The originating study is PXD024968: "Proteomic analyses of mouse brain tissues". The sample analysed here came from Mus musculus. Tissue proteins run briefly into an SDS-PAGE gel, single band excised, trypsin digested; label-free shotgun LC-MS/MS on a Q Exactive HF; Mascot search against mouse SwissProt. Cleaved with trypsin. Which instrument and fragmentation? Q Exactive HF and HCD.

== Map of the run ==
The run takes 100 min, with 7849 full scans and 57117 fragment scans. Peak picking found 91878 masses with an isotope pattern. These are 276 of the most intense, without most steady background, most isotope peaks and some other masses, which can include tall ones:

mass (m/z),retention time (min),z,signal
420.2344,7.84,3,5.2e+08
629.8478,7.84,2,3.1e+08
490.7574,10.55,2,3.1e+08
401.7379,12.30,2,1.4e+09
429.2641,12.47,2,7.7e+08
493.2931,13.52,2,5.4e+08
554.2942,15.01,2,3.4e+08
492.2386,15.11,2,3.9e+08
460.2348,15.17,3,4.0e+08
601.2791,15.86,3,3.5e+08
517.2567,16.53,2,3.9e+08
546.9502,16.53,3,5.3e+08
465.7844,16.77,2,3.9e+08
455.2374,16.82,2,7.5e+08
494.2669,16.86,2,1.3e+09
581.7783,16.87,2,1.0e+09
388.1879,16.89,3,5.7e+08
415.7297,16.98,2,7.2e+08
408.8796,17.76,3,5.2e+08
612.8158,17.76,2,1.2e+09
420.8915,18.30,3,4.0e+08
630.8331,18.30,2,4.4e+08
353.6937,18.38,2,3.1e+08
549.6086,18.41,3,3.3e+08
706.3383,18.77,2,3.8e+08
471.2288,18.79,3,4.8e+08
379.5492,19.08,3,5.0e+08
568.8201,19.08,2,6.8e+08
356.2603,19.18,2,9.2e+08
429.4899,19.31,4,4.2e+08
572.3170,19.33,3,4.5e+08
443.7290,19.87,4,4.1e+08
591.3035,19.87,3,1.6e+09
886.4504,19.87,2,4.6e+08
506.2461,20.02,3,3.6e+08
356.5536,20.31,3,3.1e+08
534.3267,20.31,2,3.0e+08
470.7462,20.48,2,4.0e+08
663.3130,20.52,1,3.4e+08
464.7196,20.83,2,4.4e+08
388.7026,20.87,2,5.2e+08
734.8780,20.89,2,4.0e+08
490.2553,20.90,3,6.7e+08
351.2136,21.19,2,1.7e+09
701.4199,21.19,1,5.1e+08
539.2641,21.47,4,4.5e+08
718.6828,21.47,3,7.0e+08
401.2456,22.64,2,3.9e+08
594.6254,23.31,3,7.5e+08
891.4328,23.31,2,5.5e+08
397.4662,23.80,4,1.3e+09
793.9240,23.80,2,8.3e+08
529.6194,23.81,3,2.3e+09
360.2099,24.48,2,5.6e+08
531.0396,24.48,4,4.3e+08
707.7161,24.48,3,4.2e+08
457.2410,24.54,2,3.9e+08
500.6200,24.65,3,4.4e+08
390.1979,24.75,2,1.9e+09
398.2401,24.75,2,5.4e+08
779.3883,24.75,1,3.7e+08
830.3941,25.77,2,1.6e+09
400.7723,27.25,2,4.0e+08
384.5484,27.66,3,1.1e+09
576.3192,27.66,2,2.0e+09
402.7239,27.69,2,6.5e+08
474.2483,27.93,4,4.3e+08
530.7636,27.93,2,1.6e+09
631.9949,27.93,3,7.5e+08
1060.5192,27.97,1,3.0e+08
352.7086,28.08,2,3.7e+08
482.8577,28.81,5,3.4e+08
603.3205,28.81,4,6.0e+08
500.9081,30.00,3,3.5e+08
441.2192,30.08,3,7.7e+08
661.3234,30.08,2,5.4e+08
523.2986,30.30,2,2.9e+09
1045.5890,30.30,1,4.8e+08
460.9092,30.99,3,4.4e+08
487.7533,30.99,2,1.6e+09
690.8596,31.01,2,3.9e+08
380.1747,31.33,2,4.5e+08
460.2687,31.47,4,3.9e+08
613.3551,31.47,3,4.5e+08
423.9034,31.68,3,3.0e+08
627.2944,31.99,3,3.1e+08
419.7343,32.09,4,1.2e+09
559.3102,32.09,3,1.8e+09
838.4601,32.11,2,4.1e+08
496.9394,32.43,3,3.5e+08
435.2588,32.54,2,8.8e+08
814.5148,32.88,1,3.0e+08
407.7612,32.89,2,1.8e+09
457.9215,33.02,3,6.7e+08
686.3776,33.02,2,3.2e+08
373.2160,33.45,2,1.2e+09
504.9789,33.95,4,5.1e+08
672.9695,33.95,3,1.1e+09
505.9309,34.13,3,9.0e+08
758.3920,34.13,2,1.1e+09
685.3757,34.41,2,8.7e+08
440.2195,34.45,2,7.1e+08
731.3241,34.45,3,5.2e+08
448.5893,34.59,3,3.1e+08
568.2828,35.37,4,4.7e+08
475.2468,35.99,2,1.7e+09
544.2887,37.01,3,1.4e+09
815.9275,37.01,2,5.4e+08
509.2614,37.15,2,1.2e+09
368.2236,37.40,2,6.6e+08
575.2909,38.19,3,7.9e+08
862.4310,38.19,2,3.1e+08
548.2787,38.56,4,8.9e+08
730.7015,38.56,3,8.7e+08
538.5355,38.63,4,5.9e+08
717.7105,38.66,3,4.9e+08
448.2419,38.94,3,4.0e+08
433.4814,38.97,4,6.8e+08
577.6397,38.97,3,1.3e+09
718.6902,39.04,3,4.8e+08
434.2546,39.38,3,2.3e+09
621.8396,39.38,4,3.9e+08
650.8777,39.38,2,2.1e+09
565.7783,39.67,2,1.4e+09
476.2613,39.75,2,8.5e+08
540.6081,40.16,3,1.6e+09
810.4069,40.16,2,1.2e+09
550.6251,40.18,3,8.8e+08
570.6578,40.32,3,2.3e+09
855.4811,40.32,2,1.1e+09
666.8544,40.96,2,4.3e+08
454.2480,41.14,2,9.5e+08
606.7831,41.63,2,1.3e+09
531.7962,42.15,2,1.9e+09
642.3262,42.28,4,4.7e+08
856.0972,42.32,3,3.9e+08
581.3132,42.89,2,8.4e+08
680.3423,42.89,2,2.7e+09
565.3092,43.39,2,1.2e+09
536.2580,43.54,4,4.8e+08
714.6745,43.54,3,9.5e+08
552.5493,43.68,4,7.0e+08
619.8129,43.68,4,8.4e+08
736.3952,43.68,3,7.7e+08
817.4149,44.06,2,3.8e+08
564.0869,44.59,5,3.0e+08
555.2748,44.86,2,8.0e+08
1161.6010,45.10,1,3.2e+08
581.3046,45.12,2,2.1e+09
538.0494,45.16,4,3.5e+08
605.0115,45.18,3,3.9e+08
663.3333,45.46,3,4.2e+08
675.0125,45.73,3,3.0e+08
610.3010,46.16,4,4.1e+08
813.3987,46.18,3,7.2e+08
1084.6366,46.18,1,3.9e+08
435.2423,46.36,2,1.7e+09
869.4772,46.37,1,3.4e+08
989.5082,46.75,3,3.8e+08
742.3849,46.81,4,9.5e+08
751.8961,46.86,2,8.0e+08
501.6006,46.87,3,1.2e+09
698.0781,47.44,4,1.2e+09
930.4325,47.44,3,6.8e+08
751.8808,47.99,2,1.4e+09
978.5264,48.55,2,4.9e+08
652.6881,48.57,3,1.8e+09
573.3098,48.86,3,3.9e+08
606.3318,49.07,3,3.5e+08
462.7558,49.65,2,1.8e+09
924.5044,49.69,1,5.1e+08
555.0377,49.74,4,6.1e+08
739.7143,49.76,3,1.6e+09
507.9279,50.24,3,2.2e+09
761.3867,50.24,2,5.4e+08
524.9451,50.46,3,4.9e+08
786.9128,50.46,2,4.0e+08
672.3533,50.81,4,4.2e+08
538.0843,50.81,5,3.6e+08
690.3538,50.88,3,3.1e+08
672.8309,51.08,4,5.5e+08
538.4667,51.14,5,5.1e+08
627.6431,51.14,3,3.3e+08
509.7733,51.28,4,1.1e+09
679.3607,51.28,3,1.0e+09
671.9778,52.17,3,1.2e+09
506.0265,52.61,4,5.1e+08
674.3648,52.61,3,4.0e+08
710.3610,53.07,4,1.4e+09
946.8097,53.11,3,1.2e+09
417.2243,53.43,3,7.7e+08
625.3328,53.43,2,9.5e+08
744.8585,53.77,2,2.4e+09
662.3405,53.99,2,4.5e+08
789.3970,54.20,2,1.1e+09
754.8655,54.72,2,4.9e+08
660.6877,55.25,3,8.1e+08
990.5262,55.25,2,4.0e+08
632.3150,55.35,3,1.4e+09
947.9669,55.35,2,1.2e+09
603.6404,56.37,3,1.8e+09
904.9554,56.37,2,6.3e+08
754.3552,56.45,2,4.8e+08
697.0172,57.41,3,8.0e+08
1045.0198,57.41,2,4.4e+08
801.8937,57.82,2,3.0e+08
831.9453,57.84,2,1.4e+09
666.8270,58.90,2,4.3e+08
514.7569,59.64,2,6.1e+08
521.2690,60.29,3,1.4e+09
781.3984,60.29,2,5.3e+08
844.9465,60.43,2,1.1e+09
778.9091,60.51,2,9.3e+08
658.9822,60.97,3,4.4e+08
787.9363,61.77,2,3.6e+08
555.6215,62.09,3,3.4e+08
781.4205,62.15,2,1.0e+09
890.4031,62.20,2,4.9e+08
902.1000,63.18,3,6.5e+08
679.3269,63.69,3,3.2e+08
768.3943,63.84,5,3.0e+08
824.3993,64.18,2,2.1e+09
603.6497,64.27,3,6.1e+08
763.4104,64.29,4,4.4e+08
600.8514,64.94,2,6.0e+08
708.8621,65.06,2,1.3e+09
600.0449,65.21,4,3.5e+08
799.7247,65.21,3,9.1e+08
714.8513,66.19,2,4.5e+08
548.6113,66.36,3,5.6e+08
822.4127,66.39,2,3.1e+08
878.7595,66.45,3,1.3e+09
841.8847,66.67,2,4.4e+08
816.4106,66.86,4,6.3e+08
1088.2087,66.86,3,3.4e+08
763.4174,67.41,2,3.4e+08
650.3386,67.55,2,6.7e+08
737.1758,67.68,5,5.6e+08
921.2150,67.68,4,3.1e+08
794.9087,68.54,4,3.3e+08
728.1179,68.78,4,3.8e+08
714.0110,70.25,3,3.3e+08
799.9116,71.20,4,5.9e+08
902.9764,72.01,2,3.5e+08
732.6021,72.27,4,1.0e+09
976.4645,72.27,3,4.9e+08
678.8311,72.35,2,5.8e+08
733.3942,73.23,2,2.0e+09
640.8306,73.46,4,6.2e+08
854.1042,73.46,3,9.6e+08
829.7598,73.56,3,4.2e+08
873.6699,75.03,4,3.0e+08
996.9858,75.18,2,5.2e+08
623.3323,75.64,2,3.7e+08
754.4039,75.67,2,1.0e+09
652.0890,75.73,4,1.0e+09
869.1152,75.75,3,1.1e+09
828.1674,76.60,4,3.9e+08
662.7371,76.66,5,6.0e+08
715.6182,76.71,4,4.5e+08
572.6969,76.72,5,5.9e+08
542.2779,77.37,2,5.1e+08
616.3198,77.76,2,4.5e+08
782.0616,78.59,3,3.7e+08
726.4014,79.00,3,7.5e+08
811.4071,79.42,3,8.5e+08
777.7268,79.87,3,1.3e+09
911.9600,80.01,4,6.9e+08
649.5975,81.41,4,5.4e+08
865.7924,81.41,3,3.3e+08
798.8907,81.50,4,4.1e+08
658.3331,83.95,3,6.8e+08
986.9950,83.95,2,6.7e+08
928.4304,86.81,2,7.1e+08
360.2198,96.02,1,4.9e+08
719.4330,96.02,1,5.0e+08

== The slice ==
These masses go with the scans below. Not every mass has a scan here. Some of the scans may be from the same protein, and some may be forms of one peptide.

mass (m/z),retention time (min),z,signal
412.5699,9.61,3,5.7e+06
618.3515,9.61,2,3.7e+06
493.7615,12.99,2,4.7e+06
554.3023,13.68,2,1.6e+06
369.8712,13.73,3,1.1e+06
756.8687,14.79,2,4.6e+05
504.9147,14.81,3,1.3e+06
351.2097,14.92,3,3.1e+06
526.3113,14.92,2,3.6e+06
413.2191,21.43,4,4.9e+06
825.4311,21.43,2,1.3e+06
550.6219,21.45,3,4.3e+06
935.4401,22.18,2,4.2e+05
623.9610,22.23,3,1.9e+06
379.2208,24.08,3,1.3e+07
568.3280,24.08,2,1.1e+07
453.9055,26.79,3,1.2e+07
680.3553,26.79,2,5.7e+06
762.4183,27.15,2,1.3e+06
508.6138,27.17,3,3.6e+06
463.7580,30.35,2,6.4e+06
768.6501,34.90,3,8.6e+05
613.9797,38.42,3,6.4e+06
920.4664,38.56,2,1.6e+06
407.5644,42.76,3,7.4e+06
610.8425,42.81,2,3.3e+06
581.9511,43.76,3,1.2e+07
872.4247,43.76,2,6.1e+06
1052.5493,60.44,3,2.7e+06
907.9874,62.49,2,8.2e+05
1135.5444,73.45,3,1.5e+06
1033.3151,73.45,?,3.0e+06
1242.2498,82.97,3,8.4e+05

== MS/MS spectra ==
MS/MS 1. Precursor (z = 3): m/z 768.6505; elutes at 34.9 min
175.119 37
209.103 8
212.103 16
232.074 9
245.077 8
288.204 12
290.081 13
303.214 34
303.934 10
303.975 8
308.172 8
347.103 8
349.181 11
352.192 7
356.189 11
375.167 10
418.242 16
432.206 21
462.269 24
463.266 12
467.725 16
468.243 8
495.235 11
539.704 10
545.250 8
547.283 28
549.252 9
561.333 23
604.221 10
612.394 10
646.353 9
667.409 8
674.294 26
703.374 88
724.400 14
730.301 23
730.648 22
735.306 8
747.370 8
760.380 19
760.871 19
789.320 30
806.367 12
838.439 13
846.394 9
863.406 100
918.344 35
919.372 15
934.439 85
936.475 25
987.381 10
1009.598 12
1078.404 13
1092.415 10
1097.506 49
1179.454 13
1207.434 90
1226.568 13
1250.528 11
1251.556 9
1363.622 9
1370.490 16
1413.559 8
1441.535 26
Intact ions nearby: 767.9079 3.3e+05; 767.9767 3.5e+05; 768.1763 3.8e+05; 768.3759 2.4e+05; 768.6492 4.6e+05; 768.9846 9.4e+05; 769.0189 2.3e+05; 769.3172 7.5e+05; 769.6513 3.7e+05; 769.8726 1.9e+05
Peak identities: 303.214 y2 +RK; 418.242 y3 +D; 547.283 y4 +E; 646.353 y5 +V; 703.374 y6 +G; 352.192 y6++; 863.406 y7 +C[Carbamidomethyl]; 432.206 y7++; 934.439 y8 +A; 467.725 y8++; 1097.506 y9 +Y; 549.252 y9++; 545.250 b4; 674.294 b5 +E; 789.320 b6 +D; 1078.404 b8 +EC[Carbamidomethyl]; 539.704 b8++; 1207.434 b9 +E; 604.221 b9++; 1370.490 b10 +Y; 1441.535 b11 +A; 232.074 internal AC[Carbamidomethyl]; 245.077 internal ED; 290.081 internal EC[Carbamidomethyl]
Top candidate: DC[Carbamidomethyl]RLEDEC[Carbamidomethyl]EYAC[Carbamidomethyl]GVEDRK
Probability correct: 0.99

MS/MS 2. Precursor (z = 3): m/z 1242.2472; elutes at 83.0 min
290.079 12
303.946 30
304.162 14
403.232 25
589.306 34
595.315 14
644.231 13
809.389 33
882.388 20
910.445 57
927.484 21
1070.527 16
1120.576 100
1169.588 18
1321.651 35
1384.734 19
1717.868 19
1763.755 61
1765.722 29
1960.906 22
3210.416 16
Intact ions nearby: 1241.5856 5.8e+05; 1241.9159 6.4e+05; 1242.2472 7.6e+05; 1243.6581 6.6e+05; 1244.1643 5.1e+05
Peak identities: 304.162 y2 +ER; 403.232 y3 +V; 589.306 y4 +W; 809.389 y6 +GY; 910.445 y7 +T; 1120.576 y9 +PI; 1321.651 y12 +GGS; 1763.755 y16; 882.388 y16++; 1070.527 b10; 1169.588 b11 +V; 595.315 y10-H2O++; 290.079 internal C[Carbamidomethyl]E
Top candidate: LEPSDITKDAVTLTWC[Carbamidomethyl]EPDDDGGSPITGYWVER selected as M+2
Probability correct: 0.90

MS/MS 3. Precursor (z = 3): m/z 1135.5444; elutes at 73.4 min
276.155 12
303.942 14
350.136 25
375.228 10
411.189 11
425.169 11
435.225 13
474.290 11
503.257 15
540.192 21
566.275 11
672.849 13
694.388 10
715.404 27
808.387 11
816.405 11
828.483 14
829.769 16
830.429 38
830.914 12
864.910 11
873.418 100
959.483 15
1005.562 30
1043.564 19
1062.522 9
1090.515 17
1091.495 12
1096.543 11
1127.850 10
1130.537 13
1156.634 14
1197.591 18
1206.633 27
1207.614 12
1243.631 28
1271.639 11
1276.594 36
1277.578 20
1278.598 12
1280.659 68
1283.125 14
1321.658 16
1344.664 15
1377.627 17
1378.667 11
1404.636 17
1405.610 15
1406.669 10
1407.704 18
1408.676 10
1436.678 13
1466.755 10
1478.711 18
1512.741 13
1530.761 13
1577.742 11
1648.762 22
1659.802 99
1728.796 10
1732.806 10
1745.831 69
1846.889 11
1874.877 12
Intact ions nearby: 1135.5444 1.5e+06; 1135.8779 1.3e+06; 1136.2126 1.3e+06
Peak identities: 276.155 y2 +EK; 375.228 y3 +V; 474.290 y4 +V; 694.388 y6 +GY; 1005.562 y9 +PLT; 1206.633 y12 +GGS; 1321.658 y13 +D; 1436.678 y14 +D; 1648.762 y16 +PD; 1745.831 y17 +P; 873.418 y17++; 1874.877 y18 +E; 350.136 b3 +FSD; 1130.537 b10; 1243.631 b11 +L; 1344.664 b12 +T; 672.849 b12++; 1530.761 b13 +W; 1659.802 b14 +E; 1728.796 y17-NH3; 864.910 y17-NH3++; 1512.741 b13-H2O; 1091.495 b19-NH3++; 425.169 internal PPDD; 435.225 internal LTGY; 540.192 internal PPDDD
Top candidate: FSDITKDSVHLTWEPPDDDGGSPLTGYVVEK
Probability correct: 0.99

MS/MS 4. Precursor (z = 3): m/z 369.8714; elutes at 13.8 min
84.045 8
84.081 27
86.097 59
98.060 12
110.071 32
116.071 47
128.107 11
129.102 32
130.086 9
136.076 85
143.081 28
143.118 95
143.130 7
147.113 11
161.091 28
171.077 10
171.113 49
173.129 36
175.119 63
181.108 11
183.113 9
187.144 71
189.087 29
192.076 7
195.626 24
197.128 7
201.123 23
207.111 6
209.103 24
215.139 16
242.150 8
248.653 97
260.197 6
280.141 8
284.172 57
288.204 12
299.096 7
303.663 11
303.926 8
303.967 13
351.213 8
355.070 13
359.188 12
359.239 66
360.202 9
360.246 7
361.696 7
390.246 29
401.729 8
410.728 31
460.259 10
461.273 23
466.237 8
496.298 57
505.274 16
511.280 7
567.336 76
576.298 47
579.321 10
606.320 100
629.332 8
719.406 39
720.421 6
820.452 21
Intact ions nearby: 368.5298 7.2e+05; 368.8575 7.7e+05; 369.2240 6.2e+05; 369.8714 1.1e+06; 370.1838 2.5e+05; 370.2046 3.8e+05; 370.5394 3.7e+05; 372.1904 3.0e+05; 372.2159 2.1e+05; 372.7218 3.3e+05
Peak identities: 175.119 y1 +R; 390.246 y3 +SK; 195.626 y3++; 505.274 y4 +D; 606.320 y5 +T; 303.663 y5++; 719.406 y6 +I; 360.202 y6++; 820.452 y7 +T; 410.728 y7++; 460.259 y8++ +V; 189.087 b2 +ST; 171.077 b2-H2O; 161.091 a2; 84.081 Imm-K-NH3; 86.097 Imm-L/I
Top candidate: STVTITDSKR
Probability correct: 0.99

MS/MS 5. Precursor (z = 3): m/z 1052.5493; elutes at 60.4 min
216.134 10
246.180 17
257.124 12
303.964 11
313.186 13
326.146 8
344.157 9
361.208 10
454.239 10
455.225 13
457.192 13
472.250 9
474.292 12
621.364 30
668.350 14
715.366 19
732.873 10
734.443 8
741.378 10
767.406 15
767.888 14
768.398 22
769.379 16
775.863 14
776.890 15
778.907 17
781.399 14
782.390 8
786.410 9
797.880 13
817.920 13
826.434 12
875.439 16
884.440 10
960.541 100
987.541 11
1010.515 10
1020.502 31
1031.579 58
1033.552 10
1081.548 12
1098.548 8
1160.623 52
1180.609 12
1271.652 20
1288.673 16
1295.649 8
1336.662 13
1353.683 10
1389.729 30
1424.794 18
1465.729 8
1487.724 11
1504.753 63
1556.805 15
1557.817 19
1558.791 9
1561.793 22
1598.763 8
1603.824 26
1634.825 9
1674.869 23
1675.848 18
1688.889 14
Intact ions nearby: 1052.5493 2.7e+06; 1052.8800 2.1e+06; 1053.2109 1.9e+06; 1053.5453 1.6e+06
Peak identities: 246.180 y2 +VK; 361.208 y3 +D; 474.292 y4 +L; 621.364 y5 +F; 734.443 y6 +I; 960.541 y8 +PE; 1031.579 y9 +A; 1160.623 y10 +E; 1288.673 y11 +Q; 1389.729 y12 +T; 1504.753 y13 +D; 1603.824 y14 +V; 1674.869 y15 +A; 257.124 b3 +QGA; 344.157 b4 +S; 472.250 b5 +K; 1353.683 b13; 741.378 b14++ +Q; 776.890 b15++ +A; 826.434 b16++ +V; 1098.548 b21++; 1271.652 y11-NH3; 1487.724 y13-NH3; 326.146 b4-H2O; 454.239 b5-H2O; 455.225 b5-NH3; 767.406 b8-NH3; 1336.662 b13-NH3; 668.350 b13-H2O++; 732.873 b14-NH3++; 767.888 b15-H2O++; 768.398 b15-NH3++; 1634.825 b16-NH3; 817.920 b16-NH3++; 875.439 b17-NH3++; 216.134 internal SK; 313.186 internal SKP; 457.192 internal PTEE; 715.366 internal PEIFLD
Top candidate: QGASKPSKPTEEIQAVDTQEAPEIFLDVK
Probability correct: 0.90

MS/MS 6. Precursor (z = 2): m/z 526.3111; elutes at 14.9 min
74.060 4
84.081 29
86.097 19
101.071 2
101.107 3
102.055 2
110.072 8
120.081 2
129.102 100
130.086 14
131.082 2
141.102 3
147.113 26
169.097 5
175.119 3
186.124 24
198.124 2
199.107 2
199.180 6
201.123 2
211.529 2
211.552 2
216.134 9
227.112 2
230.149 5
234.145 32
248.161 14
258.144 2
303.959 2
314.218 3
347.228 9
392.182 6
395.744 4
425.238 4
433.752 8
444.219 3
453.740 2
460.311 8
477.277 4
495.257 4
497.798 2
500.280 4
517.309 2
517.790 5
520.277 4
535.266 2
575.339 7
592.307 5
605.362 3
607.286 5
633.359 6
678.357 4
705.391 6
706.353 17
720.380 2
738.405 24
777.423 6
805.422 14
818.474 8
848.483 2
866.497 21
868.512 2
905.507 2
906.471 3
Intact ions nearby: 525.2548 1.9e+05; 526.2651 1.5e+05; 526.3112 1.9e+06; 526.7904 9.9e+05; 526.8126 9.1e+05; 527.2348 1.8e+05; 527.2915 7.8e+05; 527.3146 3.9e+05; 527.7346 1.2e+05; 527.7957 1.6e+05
Peak identities: 147.113 y1 +K; 234.145 y2 +S; 347.228 y3 +I; 460.311 y4 +I; 575.339 y5 +D; 738.405 y6 +Y; 866.497 y7 +K; 433.752 y7++; 497.798 y8++ +K; 186.124 b2 +GK; 314.218 b3 +K; 477.277 b4 +Y; 592.307 b5 +D; 705.391 b6 +I; 818.474 b7 +I; 905.507 b8 +S; 129.102 y1-H2O; 130.086 y1-NH3; 216.134 y2-H2O; 848.483 y7-H2O; 425.238 y7-NH3++; 169.097 b2-NH3; 517.309 precursor-H2O++; 201.123 internal IS; 392.182 internal YDI; 520.277 internal KYDI; 84.081 Imm-K-NH3; 86.097 Imm-L/I; 101.107 Imm-K
Top candidate: GKKYDIISK
Probability correct: 0.99

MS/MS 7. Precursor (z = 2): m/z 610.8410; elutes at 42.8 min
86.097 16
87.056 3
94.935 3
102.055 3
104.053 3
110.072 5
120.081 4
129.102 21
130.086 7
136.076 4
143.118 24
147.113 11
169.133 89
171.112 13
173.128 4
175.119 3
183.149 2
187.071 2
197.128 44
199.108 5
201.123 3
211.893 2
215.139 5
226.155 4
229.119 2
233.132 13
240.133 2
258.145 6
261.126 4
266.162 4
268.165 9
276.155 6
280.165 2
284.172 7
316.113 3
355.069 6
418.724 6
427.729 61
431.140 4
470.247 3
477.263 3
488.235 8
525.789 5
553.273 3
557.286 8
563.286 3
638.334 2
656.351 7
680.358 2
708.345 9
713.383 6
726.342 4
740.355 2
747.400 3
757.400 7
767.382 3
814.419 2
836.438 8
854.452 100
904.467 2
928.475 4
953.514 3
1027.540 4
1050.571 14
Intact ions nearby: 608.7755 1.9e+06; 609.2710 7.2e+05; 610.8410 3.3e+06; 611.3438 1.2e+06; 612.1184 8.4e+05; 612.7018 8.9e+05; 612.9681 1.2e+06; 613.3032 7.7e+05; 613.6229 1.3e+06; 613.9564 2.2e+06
Peak identities: 147.113 y1 +K; 284.172 y2 +H; 470.247 y3 +W; 557.286 y4 +S; 656.351 y5 +V; 757.400 y6 +T; 854.452 y7 +P; 427.729 y7++; 953.514 y8 +V; 477.263 y8++; 1050.571 y9 +P; 525.789 y9++; 171.112 b2 +AV; 268.165 b3 +P; 129.102 y1-H2O; 130.086 y1-NH3; 266.162 y2-H2O; 638.334 y5-H2O; 836.438 y7-H2O; 418.724 y7-H2O++; 143.118 a2; 169.133 internal VP-CO; 173.128 internal TV-CO; 197.128 internal VP; 199.108 internal PT; 201.123 internal TV; 708.345 internal PTVSWH; 110.072 Imm-H
Top candidate: AVPVPTVSWHK
Probability correct: 0.99
Likely co-fragmented peptide: M[Oxidation]LDAEDIVNTPKPDEK (3+, m/z 610.96): 261.126 b2; 276.155 y2; 488.235 y4; 713.383 y6; 928.475 y8; 1027.540 y9

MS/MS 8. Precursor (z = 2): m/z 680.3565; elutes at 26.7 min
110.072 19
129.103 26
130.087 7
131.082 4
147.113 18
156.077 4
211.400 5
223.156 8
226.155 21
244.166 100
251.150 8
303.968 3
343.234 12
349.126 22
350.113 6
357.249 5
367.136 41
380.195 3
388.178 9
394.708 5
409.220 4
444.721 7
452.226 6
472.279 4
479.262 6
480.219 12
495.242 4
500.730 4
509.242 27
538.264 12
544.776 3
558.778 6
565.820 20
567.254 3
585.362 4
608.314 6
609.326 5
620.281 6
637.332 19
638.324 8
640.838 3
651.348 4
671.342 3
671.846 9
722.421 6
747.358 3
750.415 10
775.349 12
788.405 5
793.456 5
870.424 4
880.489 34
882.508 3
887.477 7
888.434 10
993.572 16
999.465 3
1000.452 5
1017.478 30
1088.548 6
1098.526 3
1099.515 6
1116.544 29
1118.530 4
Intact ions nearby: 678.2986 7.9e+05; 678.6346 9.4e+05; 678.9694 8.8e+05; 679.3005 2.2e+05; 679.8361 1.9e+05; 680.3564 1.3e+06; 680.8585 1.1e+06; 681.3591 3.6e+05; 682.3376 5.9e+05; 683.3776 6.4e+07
Peak identities: 147.113 y1 +K; 244.166 y2 +P; 343.234 y3 +V; 472.279 y4 +E; 585.362 y5 +L; 722.421 y6 +H; 793.456 y7 +A; 880.489 y8 +S; 993.572 y9 +I; 565.820 y10++ +H; 367.136 b3 +NDH; 480.219 b4 +I; 567.254 b5 +S; 775.349 b7 +AH; 388.178 b7++; 888.434 b8 +L; 444.721 b8++; 1017.478 b9 +E; 509.242 b9++; 1116.544 b10 +V; 558.778 b10++; 129.103 y1-H2O; 130.087 y1-NH3; 226.155 y2-H2O; 349.126 b3-H2O; 350.113 b3-NH3; 620.281 b6-H2O; 870.424 b8-H2O; 999.465 b9-H2O; 1000.452 b9-NH3; 500.730 b9-NH3++; 1098.526 b10-H2O; 1099.515 b10-NH3; 452.226 a4; 747.358 a7; 1088.548 a10; 671.846 precursor-NH3++; 223.156 internal HI-CO; 251.150 internal HI; 380.195 internal HLE; 409.220 internal HISA; 479.262 internal HLEV; 110.072 Imm-H
Top candidate: NDHISAHLEVPK
Probability correct: 0.99

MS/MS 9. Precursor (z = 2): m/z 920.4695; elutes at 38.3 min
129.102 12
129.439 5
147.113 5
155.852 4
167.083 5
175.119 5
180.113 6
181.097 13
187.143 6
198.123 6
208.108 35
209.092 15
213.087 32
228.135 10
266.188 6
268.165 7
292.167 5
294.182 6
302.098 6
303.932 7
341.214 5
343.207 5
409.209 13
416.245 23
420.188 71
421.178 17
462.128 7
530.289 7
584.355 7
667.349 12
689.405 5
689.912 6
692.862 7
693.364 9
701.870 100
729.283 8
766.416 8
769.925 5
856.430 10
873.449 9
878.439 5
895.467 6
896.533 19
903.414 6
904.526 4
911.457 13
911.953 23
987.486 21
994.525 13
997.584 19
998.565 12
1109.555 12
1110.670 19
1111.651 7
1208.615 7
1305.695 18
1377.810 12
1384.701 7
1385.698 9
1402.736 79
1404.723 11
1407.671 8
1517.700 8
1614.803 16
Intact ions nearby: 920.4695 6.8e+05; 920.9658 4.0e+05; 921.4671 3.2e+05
Peak identities: 147.113 y1 +K; 416.245 y4 +PTA; 530.289 y5 +N; 667.349 y6 +H; 766.416 y7 +V; 895.467 y8 +E; 994.525 y9 +V; 1109.555 y10 +D; 1208.615 y11 +V; 1305.695 y12 +P; 1402.736 y13 +P; 701.870 y13++; 1614.803 y15 +PD; 856.430 y16++ +P; 129.102 y1-H2O; 878.439 y8-NH3; 1384.701 y13-H2O; 1385.698 y13-NH3; 692.862 y13-H2O++; 693.364 y13-NH3++; 208.108 b2-H2O; 209.092 b2-NH3; 420.188 b4-H2O; 421.178 b4-NH3; 1407.671 b13-NH3; 198.123 a2; 911.457 precursor-H2O++; 911.953 precursor-NH3++; 213.087 internal PD; 294.182 internal PPV; 409.209 internal DPPV
Top candidate: QPPDPPVDVEVHNPTAK
Probability correct: 0.99

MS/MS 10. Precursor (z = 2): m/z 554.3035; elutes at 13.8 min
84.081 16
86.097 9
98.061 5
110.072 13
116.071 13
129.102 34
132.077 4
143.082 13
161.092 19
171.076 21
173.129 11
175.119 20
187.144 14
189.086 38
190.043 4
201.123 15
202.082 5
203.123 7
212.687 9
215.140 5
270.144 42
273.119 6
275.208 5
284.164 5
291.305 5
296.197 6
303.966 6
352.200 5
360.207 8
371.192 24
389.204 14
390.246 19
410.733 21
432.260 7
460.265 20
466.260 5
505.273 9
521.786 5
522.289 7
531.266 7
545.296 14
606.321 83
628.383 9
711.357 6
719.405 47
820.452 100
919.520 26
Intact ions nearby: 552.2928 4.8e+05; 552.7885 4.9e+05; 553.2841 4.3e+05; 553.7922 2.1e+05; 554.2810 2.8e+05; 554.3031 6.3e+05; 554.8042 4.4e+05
The same neutral mass as scan 4, in a different charge state and at about the same time. Recurring here: scan 4's y3, y4, y5, y6, y6++, y7, y7++ and y8++.
Peak identities: 175.119 y1 +R; 390.246 y3 +SK; 505.273 y4 +D; 606.321 y5 +T; 719.405 y6 +I; 360.207 y6++; 820.452 y7 +T; 410.733 y7++; 919.520 y8 +V; 460.265 y8++; 189.086 b2 +ST; 389.204 b4 +VT; 171.076 b2-H2O; 270.144 b3-H2O; 371.192 b4-H2O; 161.092 a2; 545.296 precursor-H2O++; 173.129 internal TV-CO; 187.144 internal TI-CO; 201.123 internal TV; 215.140 internal TI; 84.081 Imm-K-NH3; 86.097 Imm-L/I
Top candidate: STVTITDSKR
Probability correct: 0.99

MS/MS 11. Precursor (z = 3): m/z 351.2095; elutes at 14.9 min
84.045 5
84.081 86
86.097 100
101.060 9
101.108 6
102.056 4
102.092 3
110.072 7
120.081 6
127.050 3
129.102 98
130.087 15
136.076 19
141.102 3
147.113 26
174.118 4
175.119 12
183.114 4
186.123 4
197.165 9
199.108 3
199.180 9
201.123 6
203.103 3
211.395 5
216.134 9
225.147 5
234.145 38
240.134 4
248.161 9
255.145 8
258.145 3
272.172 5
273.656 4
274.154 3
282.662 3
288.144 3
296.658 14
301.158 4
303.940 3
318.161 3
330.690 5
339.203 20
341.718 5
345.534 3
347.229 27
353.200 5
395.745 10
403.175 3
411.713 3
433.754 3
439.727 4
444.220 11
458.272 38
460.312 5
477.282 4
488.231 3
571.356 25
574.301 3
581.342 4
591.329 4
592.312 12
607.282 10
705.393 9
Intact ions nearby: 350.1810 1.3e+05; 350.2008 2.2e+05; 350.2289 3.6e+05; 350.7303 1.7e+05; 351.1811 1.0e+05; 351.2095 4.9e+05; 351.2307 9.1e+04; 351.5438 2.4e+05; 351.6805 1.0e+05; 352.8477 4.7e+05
The same neutral mass as scan 6, in a different charge state and at about the same time. Recurring here: that scan's b4, b5, b6, y1, y2, y3, y4 and y7++.
Peak identities: 147.113 y1 +K; 234.145 y2 +S; 347.229 y3 +I; 174.118 y3++; 460.312 y4 +I; 433.754 y7++ +KYD; 186.123 b2 +GK; 477.282 b4 +KY; 592.312 b5 +D; 296.658 b5++; 705.393 b6 +I; 353.200 b6++; 129.102 y1-H2O; 130.087 y1-NH3; 216.134 y2-H2O; 574.301 b5-H2O; 288.144 b5-NH3++; 345.534 precursor-NH3+++; 84.081 Imm-K-NH3; 86.097 Imm-L/I; 101.108 Imm-K; 136.076 Imm-Y
Top candidate: GKKYDIISK
Probability correct: 0.99

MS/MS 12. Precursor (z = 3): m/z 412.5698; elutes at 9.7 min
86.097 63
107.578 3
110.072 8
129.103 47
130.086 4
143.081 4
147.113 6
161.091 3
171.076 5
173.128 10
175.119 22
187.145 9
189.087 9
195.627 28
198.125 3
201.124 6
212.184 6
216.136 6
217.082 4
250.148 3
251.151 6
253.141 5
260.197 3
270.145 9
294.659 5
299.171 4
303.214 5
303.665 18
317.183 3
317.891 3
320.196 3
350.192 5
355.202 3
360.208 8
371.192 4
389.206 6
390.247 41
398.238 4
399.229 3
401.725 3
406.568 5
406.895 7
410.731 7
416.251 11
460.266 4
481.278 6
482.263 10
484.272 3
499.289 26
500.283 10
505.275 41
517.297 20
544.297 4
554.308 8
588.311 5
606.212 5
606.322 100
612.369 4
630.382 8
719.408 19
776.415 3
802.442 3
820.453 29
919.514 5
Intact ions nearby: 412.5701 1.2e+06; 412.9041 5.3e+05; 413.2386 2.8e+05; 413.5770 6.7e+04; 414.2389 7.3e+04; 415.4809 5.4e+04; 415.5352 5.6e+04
Compared with scan 10, this peptide measures about 128.10 Da heavier. Shared peaks include that scan's y4, y5, y6, y6++, y7, y7++, y8 and y8++. Moved by the same mass: scan 10's b2 to 317.183 (b3 here), b4 to 517.297 (b5 here).
Peak identities: 175.119 y1 +R; 303.214 y2 +K; 390.247 y3 +S; 195.627 y3++; 505.275 y4 +D; 253.141 y4++; 606.322 y5 +T; 303.665 y5++; 719.408 y6 +I; 360.208 y6++; 820.453 y7 +T; 410.731 y7++; 919.514 y8 +V; 460.266 y8++; 554.308 y10++ +ST; 216.136 b2 +KS; 317.183 b3 +T; 416.251 b4 +V; 517.297 b5 +T; 630.382 b6 +I; 588.311 y5-H2O; 294.659 y5-H2O++; 802.442 y7-H2O; 401.725 y7-H2O++; 198.125 b2-H2O; 299.171 b3-H2O; 398.238 b4-H2O; 399.229 b4-NH3; 499.289 b5-H2O; 250.148 b5-H2O++; 612.369 b6-H2O; 406.568 precursor-H2O+++; 406.895 precursor-NH3+++; 161.091 internal ST-CO; 171.076 internal ST-H2O; 173.128 internal TV-CO; 189.087 internal ST; 201.124 internal TV; 217.082 internal TD; 389.206 internal STVT; 86.097 Imm-L/I
Top candidate: KSTVTITDSKR
Probability correct: 0.99

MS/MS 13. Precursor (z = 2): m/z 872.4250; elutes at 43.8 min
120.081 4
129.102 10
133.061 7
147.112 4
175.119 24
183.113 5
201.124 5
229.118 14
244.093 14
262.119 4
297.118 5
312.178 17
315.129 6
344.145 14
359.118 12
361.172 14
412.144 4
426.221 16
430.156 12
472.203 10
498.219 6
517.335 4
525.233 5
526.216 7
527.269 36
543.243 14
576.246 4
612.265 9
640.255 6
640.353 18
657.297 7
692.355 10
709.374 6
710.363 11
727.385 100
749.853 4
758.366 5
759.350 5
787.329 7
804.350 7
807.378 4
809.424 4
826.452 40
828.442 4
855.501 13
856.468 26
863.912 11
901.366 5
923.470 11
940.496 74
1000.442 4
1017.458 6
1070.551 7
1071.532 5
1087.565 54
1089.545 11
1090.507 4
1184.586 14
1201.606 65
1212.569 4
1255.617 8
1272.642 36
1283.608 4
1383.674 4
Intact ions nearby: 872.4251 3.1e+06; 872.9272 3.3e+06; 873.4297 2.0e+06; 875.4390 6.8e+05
Peak identities: 175.119 y1 +R; 312.178 y2 +H; 426.221 y3 +N; 527.269 y4 +T; 640.353 y5 +L; 727.385 y6 +S; 826.452 y7 +V; 940.496 y8 +N; 1087.565 y9 +F; 1201.606 y10 +N; 1272.642 y11 +A; 758.366 y13++ +DQ; 229.118 b2 +LD; 344.145 b3 +D; 472.203 b4 +Q; 543.243 b5 +A; 804.350 b7 +NF; 1017.458 b9 +NV; 709.374 y6-H2O; 710.363 y6-NH3; 809.424 y7-NH3; 923.470 y8-NH3; 1184.586 y10-NH3; 1255.617 y11-NH3; 1383.674 y12-NH3; 749.853 y13-NH3++; 525.233 b5-H2O; 526.216 b5-NH3; 640.255 b6-NH3; 787.329 b7-NH3; 901.366 b8-NH3; 1000.442 b9-NH3; 201.124 a2; 863.912 precursor-NH3++; 244.093 internal DQ; 262.119 internal NF; 315.129 internal DQA; 359.118 internal DDQ; 430.156 internal DDQA; 120.081 Imm-F
Top candidate: LDDQANFNVSLTNHR
Probability correct: 0.99

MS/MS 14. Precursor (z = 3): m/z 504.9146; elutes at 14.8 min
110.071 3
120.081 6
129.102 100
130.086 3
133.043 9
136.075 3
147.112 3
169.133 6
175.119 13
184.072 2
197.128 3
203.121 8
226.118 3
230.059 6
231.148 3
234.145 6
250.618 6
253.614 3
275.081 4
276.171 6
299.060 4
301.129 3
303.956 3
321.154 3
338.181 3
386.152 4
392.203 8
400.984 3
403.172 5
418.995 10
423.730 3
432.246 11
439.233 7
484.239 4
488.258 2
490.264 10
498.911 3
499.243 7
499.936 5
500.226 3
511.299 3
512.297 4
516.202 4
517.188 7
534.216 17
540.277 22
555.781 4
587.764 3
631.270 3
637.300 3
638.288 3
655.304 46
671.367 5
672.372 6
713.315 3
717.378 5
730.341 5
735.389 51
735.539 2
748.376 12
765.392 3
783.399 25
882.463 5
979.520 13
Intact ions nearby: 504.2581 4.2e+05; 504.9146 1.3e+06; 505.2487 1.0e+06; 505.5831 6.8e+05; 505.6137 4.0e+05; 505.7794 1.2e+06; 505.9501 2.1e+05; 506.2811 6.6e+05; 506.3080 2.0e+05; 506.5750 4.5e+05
Peak identities: 175.119 y1 +R; 338.181 y2 +Y; 439.233 y3 +T; 540.277 y4 +T; 655.304 y5 +D; 783.399 y6 +K; 392.203 y6++; 882.463 y7 +V; 979.520 y8 +P; 490.264 y8++; 555.781 y9++ +M; 275.081 b2 +C[Carbamidomethyl]N; 403.172 b3 +K; 534.216 b4 +M; 631.270 b5 +P; 730.341 b6 +V; 321.154 y2-NH3; 637.300 y5-H2O; 765.392 y6-H2O; 386.152 b3-NH3; 516.202 b4-H2O; 517.188 b4-NH3; 713.315 b6-NH3; 133.043 a1; 498.911 precursor-H2O+++; 499.243 precursor-NH3+++; 169.133 internal PV-CO; 197.128 internal PV; 136.075 Imm-Y
Top candidate: C[Carbamidomethyl]NKMPVKDTTYR
Probability correct: 0.99

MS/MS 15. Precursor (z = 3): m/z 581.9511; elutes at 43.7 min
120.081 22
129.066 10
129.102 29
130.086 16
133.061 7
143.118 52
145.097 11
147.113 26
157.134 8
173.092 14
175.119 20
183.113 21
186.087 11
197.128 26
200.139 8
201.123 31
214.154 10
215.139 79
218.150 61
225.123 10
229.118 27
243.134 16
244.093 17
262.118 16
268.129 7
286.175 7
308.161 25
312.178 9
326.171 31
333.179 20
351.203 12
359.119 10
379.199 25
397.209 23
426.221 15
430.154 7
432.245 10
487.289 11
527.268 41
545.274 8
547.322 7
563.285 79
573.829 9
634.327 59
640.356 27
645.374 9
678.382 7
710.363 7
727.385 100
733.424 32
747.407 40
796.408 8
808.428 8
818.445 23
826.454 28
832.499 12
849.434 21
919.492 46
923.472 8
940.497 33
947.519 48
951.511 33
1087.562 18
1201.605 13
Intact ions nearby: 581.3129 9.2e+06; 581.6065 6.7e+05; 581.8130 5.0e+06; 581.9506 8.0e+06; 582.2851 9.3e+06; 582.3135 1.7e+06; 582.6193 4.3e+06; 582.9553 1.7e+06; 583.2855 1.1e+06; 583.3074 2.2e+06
The same neutral mass as scan 13, in a different charge state and at about the same time. Shared peaks include that scan's y3, y4, y5, y6, y7, y8, y9 and y10.
Peak identities: 175.119 y1 +R; 312.178 y2 +H; 426.221 y3 +N; 527.268 y4 +T; 640.356 y5 +L; 727.385 y6 +S; 826.454 y7 +V; 940.497 y8 +N; 1087.562 y9 +F; 1201.605 y10 +N; 229.118 b2 +LD; 710.363 y6-NH3; 923.472 y8-NH3; 201.123 a2; 359.119 internal DDQ; 430.154 internal DDQA; 120.081 Imm-F
Top candidate: LDDQANFNVSLTNHR
Probability correct: 0.99
Likely co-fragmented peptide: EITALAPSTMK (2+, m/z 581.31): 147.113 y1; 243.134 b2; 379.199 y3; 563.285 y5; 634.327 y6; 747.407 y7; 818.445 y8; 919.492 y9

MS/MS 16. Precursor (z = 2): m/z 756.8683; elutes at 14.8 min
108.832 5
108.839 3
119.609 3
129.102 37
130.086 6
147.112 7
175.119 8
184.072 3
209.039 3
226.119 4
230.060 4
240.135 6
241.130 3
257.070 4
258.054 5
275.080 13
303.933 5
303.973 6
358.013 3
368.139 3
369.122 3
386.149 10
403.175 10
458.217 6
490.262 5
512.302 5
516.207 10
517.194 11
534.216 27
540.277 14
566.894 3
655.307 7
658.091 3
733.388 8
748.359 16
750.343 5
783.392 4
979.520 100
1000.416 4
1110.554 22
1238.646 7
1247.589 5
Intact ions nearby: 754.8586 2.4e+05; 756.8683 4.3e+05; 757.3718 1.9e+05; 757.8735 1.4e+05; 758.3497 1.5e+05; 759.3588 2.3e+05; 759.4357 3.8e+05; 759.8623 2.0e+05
Same neutral mass as scan 14, at another charge and at about the same time. Recurring here: scan 14's b3, b4, y1, y4, y5, y6, y8 and y8++.
Peak identities: 175.119 y1 +R; 540.277 y4 +TTY; 655.307 y5 +D; 783.392 y6 +K; 979.520 y8 +PV; 490.262 y8++; 1110.554 y9 +M; 1238.646 y10 +K; 275.080 b2 +C[Carbamidomethyl]N; 403.175 b3 +K; 534.216 b4 +M; 257.070 b2-H2O; 258.054 b2-NH3; 386.149 b3-NH3; 516.207 b4-H2O; 517.194 b4-NH3; 748.359 precursor-NH3++
Top candidate: C[Carbamidomethyl]NKMPVKDTTYR
Probability correct: 0.99

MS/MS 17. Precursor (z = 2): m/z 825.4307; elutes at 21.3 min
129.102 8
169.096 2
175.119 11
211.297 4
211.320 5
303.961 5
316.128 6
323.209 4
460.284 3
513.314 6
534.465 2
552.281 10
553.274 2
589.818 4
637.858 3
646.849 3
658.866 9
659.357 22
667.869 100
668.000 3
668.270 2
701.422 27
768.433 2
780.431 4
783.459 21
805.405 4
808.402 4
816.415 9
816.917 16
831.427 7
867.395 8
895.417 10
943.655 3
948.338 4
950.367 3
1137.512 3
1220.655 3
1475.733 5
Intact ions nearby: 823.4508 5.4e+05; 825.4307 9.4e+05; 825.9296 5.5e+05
Peak identities: 175.119 y1 +R; 513.314 y4 +PIQ; 783.459 y7 +GGR; 667.869 y12++; 316.128 b2 +WE; 867.395 b7; 1475.733 b13; 1220.655 y11-NH3; 658.866 y12-H2O++; 659.357 y12-NH3++; 816.917 precursor-NH3++; 323.209 internal PPK; 552.281 internal PPKND
Top candidate: WEPPKNDGGRPIQR
Probability correct: 0.90

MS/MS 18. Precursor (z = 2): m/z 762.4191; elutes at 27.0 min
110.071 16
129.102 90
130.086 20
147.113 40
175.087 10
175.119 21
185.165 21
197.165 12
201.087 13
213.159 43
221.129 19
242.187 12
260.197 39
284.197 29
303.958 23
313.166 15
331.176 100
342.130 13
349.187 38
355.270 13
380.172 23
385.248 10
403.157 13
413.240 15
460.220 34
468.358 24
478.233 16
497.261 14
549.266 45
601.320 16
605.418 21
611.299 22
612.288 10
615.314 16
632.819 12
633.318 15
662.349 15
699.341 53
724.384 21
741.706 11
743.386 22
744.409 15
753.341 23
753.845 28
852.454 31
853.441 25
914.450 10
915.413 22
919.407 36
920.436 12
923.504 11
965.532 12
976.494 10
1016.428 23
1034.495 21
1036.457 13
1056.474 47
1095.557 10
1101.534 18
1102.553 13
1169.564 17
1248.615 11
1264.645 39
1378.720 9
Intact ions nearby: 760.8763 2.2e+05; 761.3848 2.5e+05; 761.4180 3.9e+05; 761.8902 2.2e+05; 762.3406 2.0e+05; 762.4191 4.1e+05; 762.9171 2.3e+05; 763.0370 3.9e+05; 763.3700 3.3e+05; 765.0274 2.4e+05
Peak identities: 147.113 y1 +K; 260.197 y2 +I; 601.320 y5 +PED; 919.407 y8 +GC[Carbamidomethyl]T; 460.220 y8++; 1056.474 y9 +H; 1169.564 y10 +I; 242.187 b2 +KL; 355.270 b3 +I; 468.358 b4 +I; 605.418 b5 +H; 923.504 b8 +GC[Carbamidomethyl]T; 1264.645 b11 +PED; 632.819 b11++; 129.102 y1-H2O; 130.086 y1-NH3; 633.318 y11-NH3++; 1378.720 y12-NH3; 342.130 internal PED; 110.071 Imm-H
Top candidate: KLIIHGC[Carbamidomethyl]TPEDIK
Probability correct: 0.99

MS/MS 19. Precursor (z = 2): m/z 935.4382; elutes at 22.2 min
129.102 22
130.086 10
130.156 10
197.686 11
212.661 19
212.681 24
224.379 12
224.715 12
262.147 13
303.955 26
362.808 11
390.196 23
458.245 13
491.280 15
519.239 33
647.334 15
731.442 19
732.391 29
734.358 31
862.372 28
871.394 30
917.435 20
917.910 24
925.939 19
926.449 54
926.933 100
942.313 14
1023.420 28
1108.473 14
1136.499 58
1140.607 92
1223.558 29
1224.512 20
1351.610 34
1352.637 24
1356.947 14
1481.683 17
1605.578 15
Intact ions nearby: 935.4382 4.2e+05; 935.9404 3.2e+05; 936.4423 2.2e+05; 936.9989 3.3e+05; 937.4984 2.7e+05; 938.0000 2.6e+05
Peak identities: 390.196 y3 +NEK; 519.239 y4 +E; 647.334 y5 +K; 458.245 b4; 734.358 b6 +FE; 1023.420 b8 +C[Carbamidomethyl]E; 1136.499 b9 +I; 1223.558 b10 +S; 1351.610 b11 +K; 862.372 b14++ +ENE; 129.102 y1-H2O; 130.086 y1-NH3; 926.449 precursor-H2O++; 926.933 precursor-NH3++
Top candidate: ETARFEC[Carbamidomethyl]EISKENEK
Probability correct: 0.99

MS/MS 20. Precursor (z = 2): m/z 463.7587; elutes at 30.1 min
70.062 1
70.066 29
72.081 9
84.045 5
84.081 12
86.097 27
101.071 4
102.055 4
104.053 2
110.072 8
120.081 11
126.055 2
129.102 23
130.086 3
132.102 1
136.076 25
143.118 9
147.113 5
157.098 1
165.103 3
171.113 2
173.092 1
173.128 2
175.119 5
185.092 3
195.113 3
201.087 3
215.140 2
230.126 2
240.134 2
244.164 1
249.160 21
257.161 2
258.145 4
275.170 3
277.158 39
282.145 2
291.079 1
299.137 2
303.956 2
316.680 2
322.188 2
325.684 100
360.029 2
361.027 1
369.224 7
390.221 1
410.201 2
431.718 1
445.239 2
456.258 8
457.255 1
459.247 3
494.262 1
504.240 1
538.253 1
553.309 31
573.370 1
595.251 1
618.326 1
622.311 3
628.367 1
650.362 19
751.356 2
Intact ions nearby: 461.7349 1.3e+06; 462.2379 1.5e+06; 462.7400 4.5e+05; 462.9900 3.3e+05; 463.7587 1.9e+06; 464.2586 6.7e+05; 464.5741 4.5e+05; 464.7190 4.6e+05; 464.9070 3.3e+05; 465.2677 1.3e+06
Peak identities: 175.119 y1 +R; 369.224 y3 +PP; 456.258 y4 +S; 553.309 y5 +P; 650.362 y6 +P; 325.684 y6++; 277.158 b2 +LY; 316.680 y6-H2O++; 249.160 a2; 157.098 internal PS-CO; 185.092 internal PS; 195.113 internal PP; 282.145 internal PPS; 70.066 Imm-P; 86.097 Imm-L/I; 136.076 Imm-Y
Top candidate: LYPPSPPR
Probability correct: 0.99

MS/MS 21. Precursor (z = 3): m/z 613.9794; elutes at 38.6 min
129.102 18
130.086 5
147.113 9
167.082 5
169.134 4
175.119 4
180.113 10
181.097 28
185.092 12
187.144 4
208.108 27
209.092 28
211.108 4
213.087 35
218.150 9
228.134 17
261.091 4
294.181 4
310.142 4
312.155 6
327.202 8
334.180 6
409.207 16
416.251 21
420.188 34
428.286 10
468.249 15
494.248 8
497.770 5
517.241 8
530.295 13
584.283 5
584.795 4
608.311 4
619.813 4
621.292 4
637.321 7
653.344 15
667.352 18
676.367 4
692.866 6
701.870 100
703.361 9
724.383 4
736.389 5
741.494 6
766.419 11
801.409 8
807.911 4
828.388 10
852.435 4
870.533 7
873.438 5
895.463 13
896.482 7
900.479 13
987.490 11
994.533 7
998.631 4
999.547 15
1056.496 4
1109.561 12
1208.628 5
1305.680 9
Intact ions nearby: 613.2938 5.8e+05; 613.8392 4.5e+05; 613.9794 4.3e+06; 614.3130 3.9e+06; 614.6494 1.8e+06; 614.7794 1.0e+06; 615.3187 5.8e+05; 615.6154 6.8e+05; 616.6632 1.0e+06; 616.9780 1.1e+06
Same neutral mass as scan 9, at another charge and at about the same time. The peaks in common include scan 9's y6, y7, y8, y9, y10, y11, y12 and y13++.
Peak identities: 147.113 y1 +K; 218.150 y2 +A; 416.251 y4 +PT; 530.295 y5 +N; 667.352 y6 +H; 334.180 y6++; 766.419 y7 +V; 895.463 y8 +E; 994.533 y9 +V; 497.770 y9++; 1109.561 y10 +D; 1208.628 y11 +V; 1305.680 y12 +P; 653.344 y12++; 701.870 y13++ +P; 807.911 y15++ +PD; 129.102 y1-H2O; 130.086 y1-NH3; 692.866 y13-H2O++; 208.108 b2-H2O; 209.092 b2-NH3; 420.188 b4-H2O; 517.241 b5-H2O; 828.388 b8-H2O; 1056.496 b10-H2O; 185.092 internal PD-CO; 213.087 internal PD; 294.181 internal PPV; 310.142 internal PPD; 312.155 internal PVD; 409.207 internal DPPV; 621.292 internal PDPPVD; 637.321 internal PPVDVE
Top candidate: QPPDPPVDVEVHNPTAK
Probability correct: 0.99

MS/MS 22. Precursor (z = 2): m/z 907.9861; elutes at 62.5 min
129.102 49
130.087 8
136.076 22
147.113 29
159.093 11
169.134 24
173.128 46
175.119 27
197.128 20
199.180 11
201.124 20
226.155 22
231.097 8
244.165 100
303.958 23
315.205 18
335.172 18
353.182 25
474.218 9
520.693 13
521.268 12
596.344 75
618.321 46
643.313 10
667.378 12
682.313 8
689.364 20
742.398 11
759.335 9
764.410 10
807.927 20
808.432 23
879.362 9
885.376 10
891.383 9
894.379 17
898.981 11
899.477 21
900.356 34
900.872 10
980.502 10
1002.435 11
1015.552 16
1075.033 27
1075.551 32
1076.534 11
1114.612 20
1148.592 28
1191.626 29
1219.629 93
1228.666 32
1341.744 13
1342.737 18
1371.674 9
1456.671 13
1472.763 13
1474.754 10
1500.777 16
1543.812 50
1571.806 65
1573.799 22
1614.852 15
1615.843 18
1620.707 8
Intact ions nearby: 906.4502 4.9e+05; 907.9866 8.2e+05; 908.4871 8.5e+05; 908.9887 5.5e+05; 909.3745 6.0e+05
Peak identities: nothing assigned
Top candidate: not identified

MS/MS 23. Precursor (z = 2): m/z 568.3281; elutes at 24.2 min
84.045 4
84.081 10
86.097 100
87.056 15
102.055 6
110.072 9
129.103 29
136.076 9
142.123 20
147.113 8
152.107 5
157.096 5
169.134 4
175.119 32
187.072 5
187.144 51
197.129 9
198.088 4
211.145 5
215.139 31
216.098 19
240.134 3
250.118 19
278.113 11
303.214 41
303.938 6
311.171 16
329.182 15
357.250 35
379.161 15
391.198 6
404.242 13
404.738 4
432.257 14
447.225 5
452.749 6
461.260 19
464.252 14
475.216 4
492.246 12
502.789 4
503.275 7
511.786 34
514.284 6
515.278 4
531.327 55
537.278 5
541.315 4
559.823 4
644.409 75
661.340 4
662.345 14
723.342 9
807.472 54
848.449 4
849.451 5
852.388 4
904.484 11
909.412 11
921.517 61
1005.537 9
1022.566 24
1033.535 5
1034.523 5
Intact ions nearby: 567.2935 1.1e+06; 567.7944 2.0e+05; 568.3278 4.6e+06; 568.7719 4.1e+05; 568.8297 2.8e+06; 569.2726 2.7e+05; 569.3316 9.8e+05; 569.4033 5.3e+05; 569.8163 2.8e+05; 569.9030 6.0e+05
Peak identities: 175.119 y1 +R; 303.214 y2 +K; 432.257 y3 +E; 531.327 y4 +V; 644.409 y5 +I; 807.472 y6 +Y; 404.242 y6++; 921.517 y7 +N; 461.260 y7++; 1022.566 y8 +T; 511.786 y8++; 215.139 b2 +IT; 329.182 b3 +N; 492.246 b4 +Y; 904.484 y7-NH3; 452.749 y7-NH3++; 1005.537 y8-NH3; 503.275 y8-NH3++; 197.129 b2-H2O; 311.171 b3-H2O; 475.216 b4-NH3; 187.144 a2; 464.252 a4; 198.088 internal TN-H2O; 216.098 internal TN; 250.118 internal NY-CO; 278.113 internal NY; 379.161 internal TNY; 391.198 internal NYI; 84.045 Imm-E-H2O; 84.081 Imm-K-NH3; 86.097 Imm-L/I; 87.056 Imm-N; 102.055 Imm-E; 136.076 Imm-Y
Top candidate: ITNYIVEKR
Probability correct: 0.99
Likely co-fragmented peptide: GGLGEGEYAQR (2+, m/z 568.77): 537.278 y4; 723.342 y6; 852.388 y7; 909.412 y8

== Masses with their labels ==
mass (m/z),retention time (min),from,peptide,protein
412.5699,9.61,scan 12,KSTVTITDSKR,Ttn
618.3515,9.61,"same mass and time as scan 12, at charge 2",KSTVTITDSKR,Ttn
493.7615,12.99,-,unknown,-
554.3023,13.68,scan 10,STVTITDSKR,Ttn
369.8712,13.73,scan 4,STVTITDSKR,Ttn
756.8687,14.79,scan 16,C[Carbamidomethyl]NKMPVKDTTYR,Ttn
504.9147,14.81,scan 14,C[Carbamidomethyl]NKMPVKDTTYR,Ttn
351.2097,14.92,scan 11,GKKYDIISK,Ttn
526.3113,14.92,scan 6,GKKYDIISK,Ttn
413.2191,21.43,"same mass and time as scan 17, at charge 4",WEPPKNDGGRPIQR,Ttn
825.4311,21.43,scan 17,WEPPKNDGGRPIQR,Ttn
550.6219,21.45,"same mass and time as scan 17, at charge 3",WEPPKNDGGRPIQR,Ttn
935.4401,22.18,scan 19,ETARFEC[Carbamidomethyl]EISKENEK,Ttn
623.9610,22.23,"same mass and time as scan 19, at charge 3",ETARFEC[Carbamidomethyl]EISKENEK,Ttn
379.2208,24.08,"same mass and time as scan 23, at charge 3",ITNYIVEKR,Ttn
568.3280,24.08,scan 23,ITNYIVEKR,Ttn
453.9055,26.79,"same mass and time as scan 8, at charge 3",NDHISAHLEVPK,Ttn
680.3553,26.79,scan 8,NDHISAHLEVPK,Ttn
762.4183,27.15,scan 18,KLIIHGC[Carbamidomethyl]TPEDIK,Ttn
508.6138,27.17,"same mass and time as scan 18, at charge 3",KLIIHGC[Carbamidomethyl]TPEDIK,Ttn
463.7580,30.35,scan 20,LYPPSPPR,Ttn
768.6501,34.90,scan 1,DC[Carbamidomethyl]RLEDEC[Carbamidomethyl]EYAC[Carbamidomethyl]GVEDRK,Ttn
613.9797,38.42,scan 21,QPPDPPVDVEVHNPTAK,Ttn
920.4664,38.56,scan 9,QPPDPPVDVEVHNPTAK,Ttn
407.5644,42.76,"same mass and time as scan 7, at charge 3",AVPVPTVSWHK,Ttn
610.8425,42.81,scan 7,AVPVPTVSWHK,Ttn
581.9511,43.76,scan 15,LDDQANFNVSLTNHR,Ttn
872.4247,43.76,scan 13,LDDQANFNVSLTNHR,Ttn
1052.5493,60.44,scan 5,QGASKPSKPTEEIQAVDTQEAPEIFLDVK,Ttn
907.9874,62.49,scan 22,unknown,-
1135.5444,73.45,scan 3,FSDITKDSVHLTWEPPDDDGGSPLTGYVVEK,Ttn
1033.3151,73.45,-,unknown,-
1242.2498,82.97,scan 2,LEPSDITKDAVTLTWC[Carbamidomethyl]EPDDDGGSPITGYWVER selected as M+2,Ttn

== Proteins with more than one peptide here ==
- Scans 1, 2, 3, 4, 5, 6, 7, 8, 9, 10, 11, 12, 13, 14, 15, 16, 17, 18, 19, 20, 21 and 23: 17 peptides of Titin (Ttn, A2ASS6). These scans cover residues 14129-14141, 14178-14192, 14205-14213, 14492-14506, 14672-14689, 15285-15315, 15456-15484, 15534-15544, 15678-15710, 15721-15732, 15870-15877, 15904-15912, 15993-16006, 16201-16211, 16226-16237 and 16367-16383 of its 35213 residues.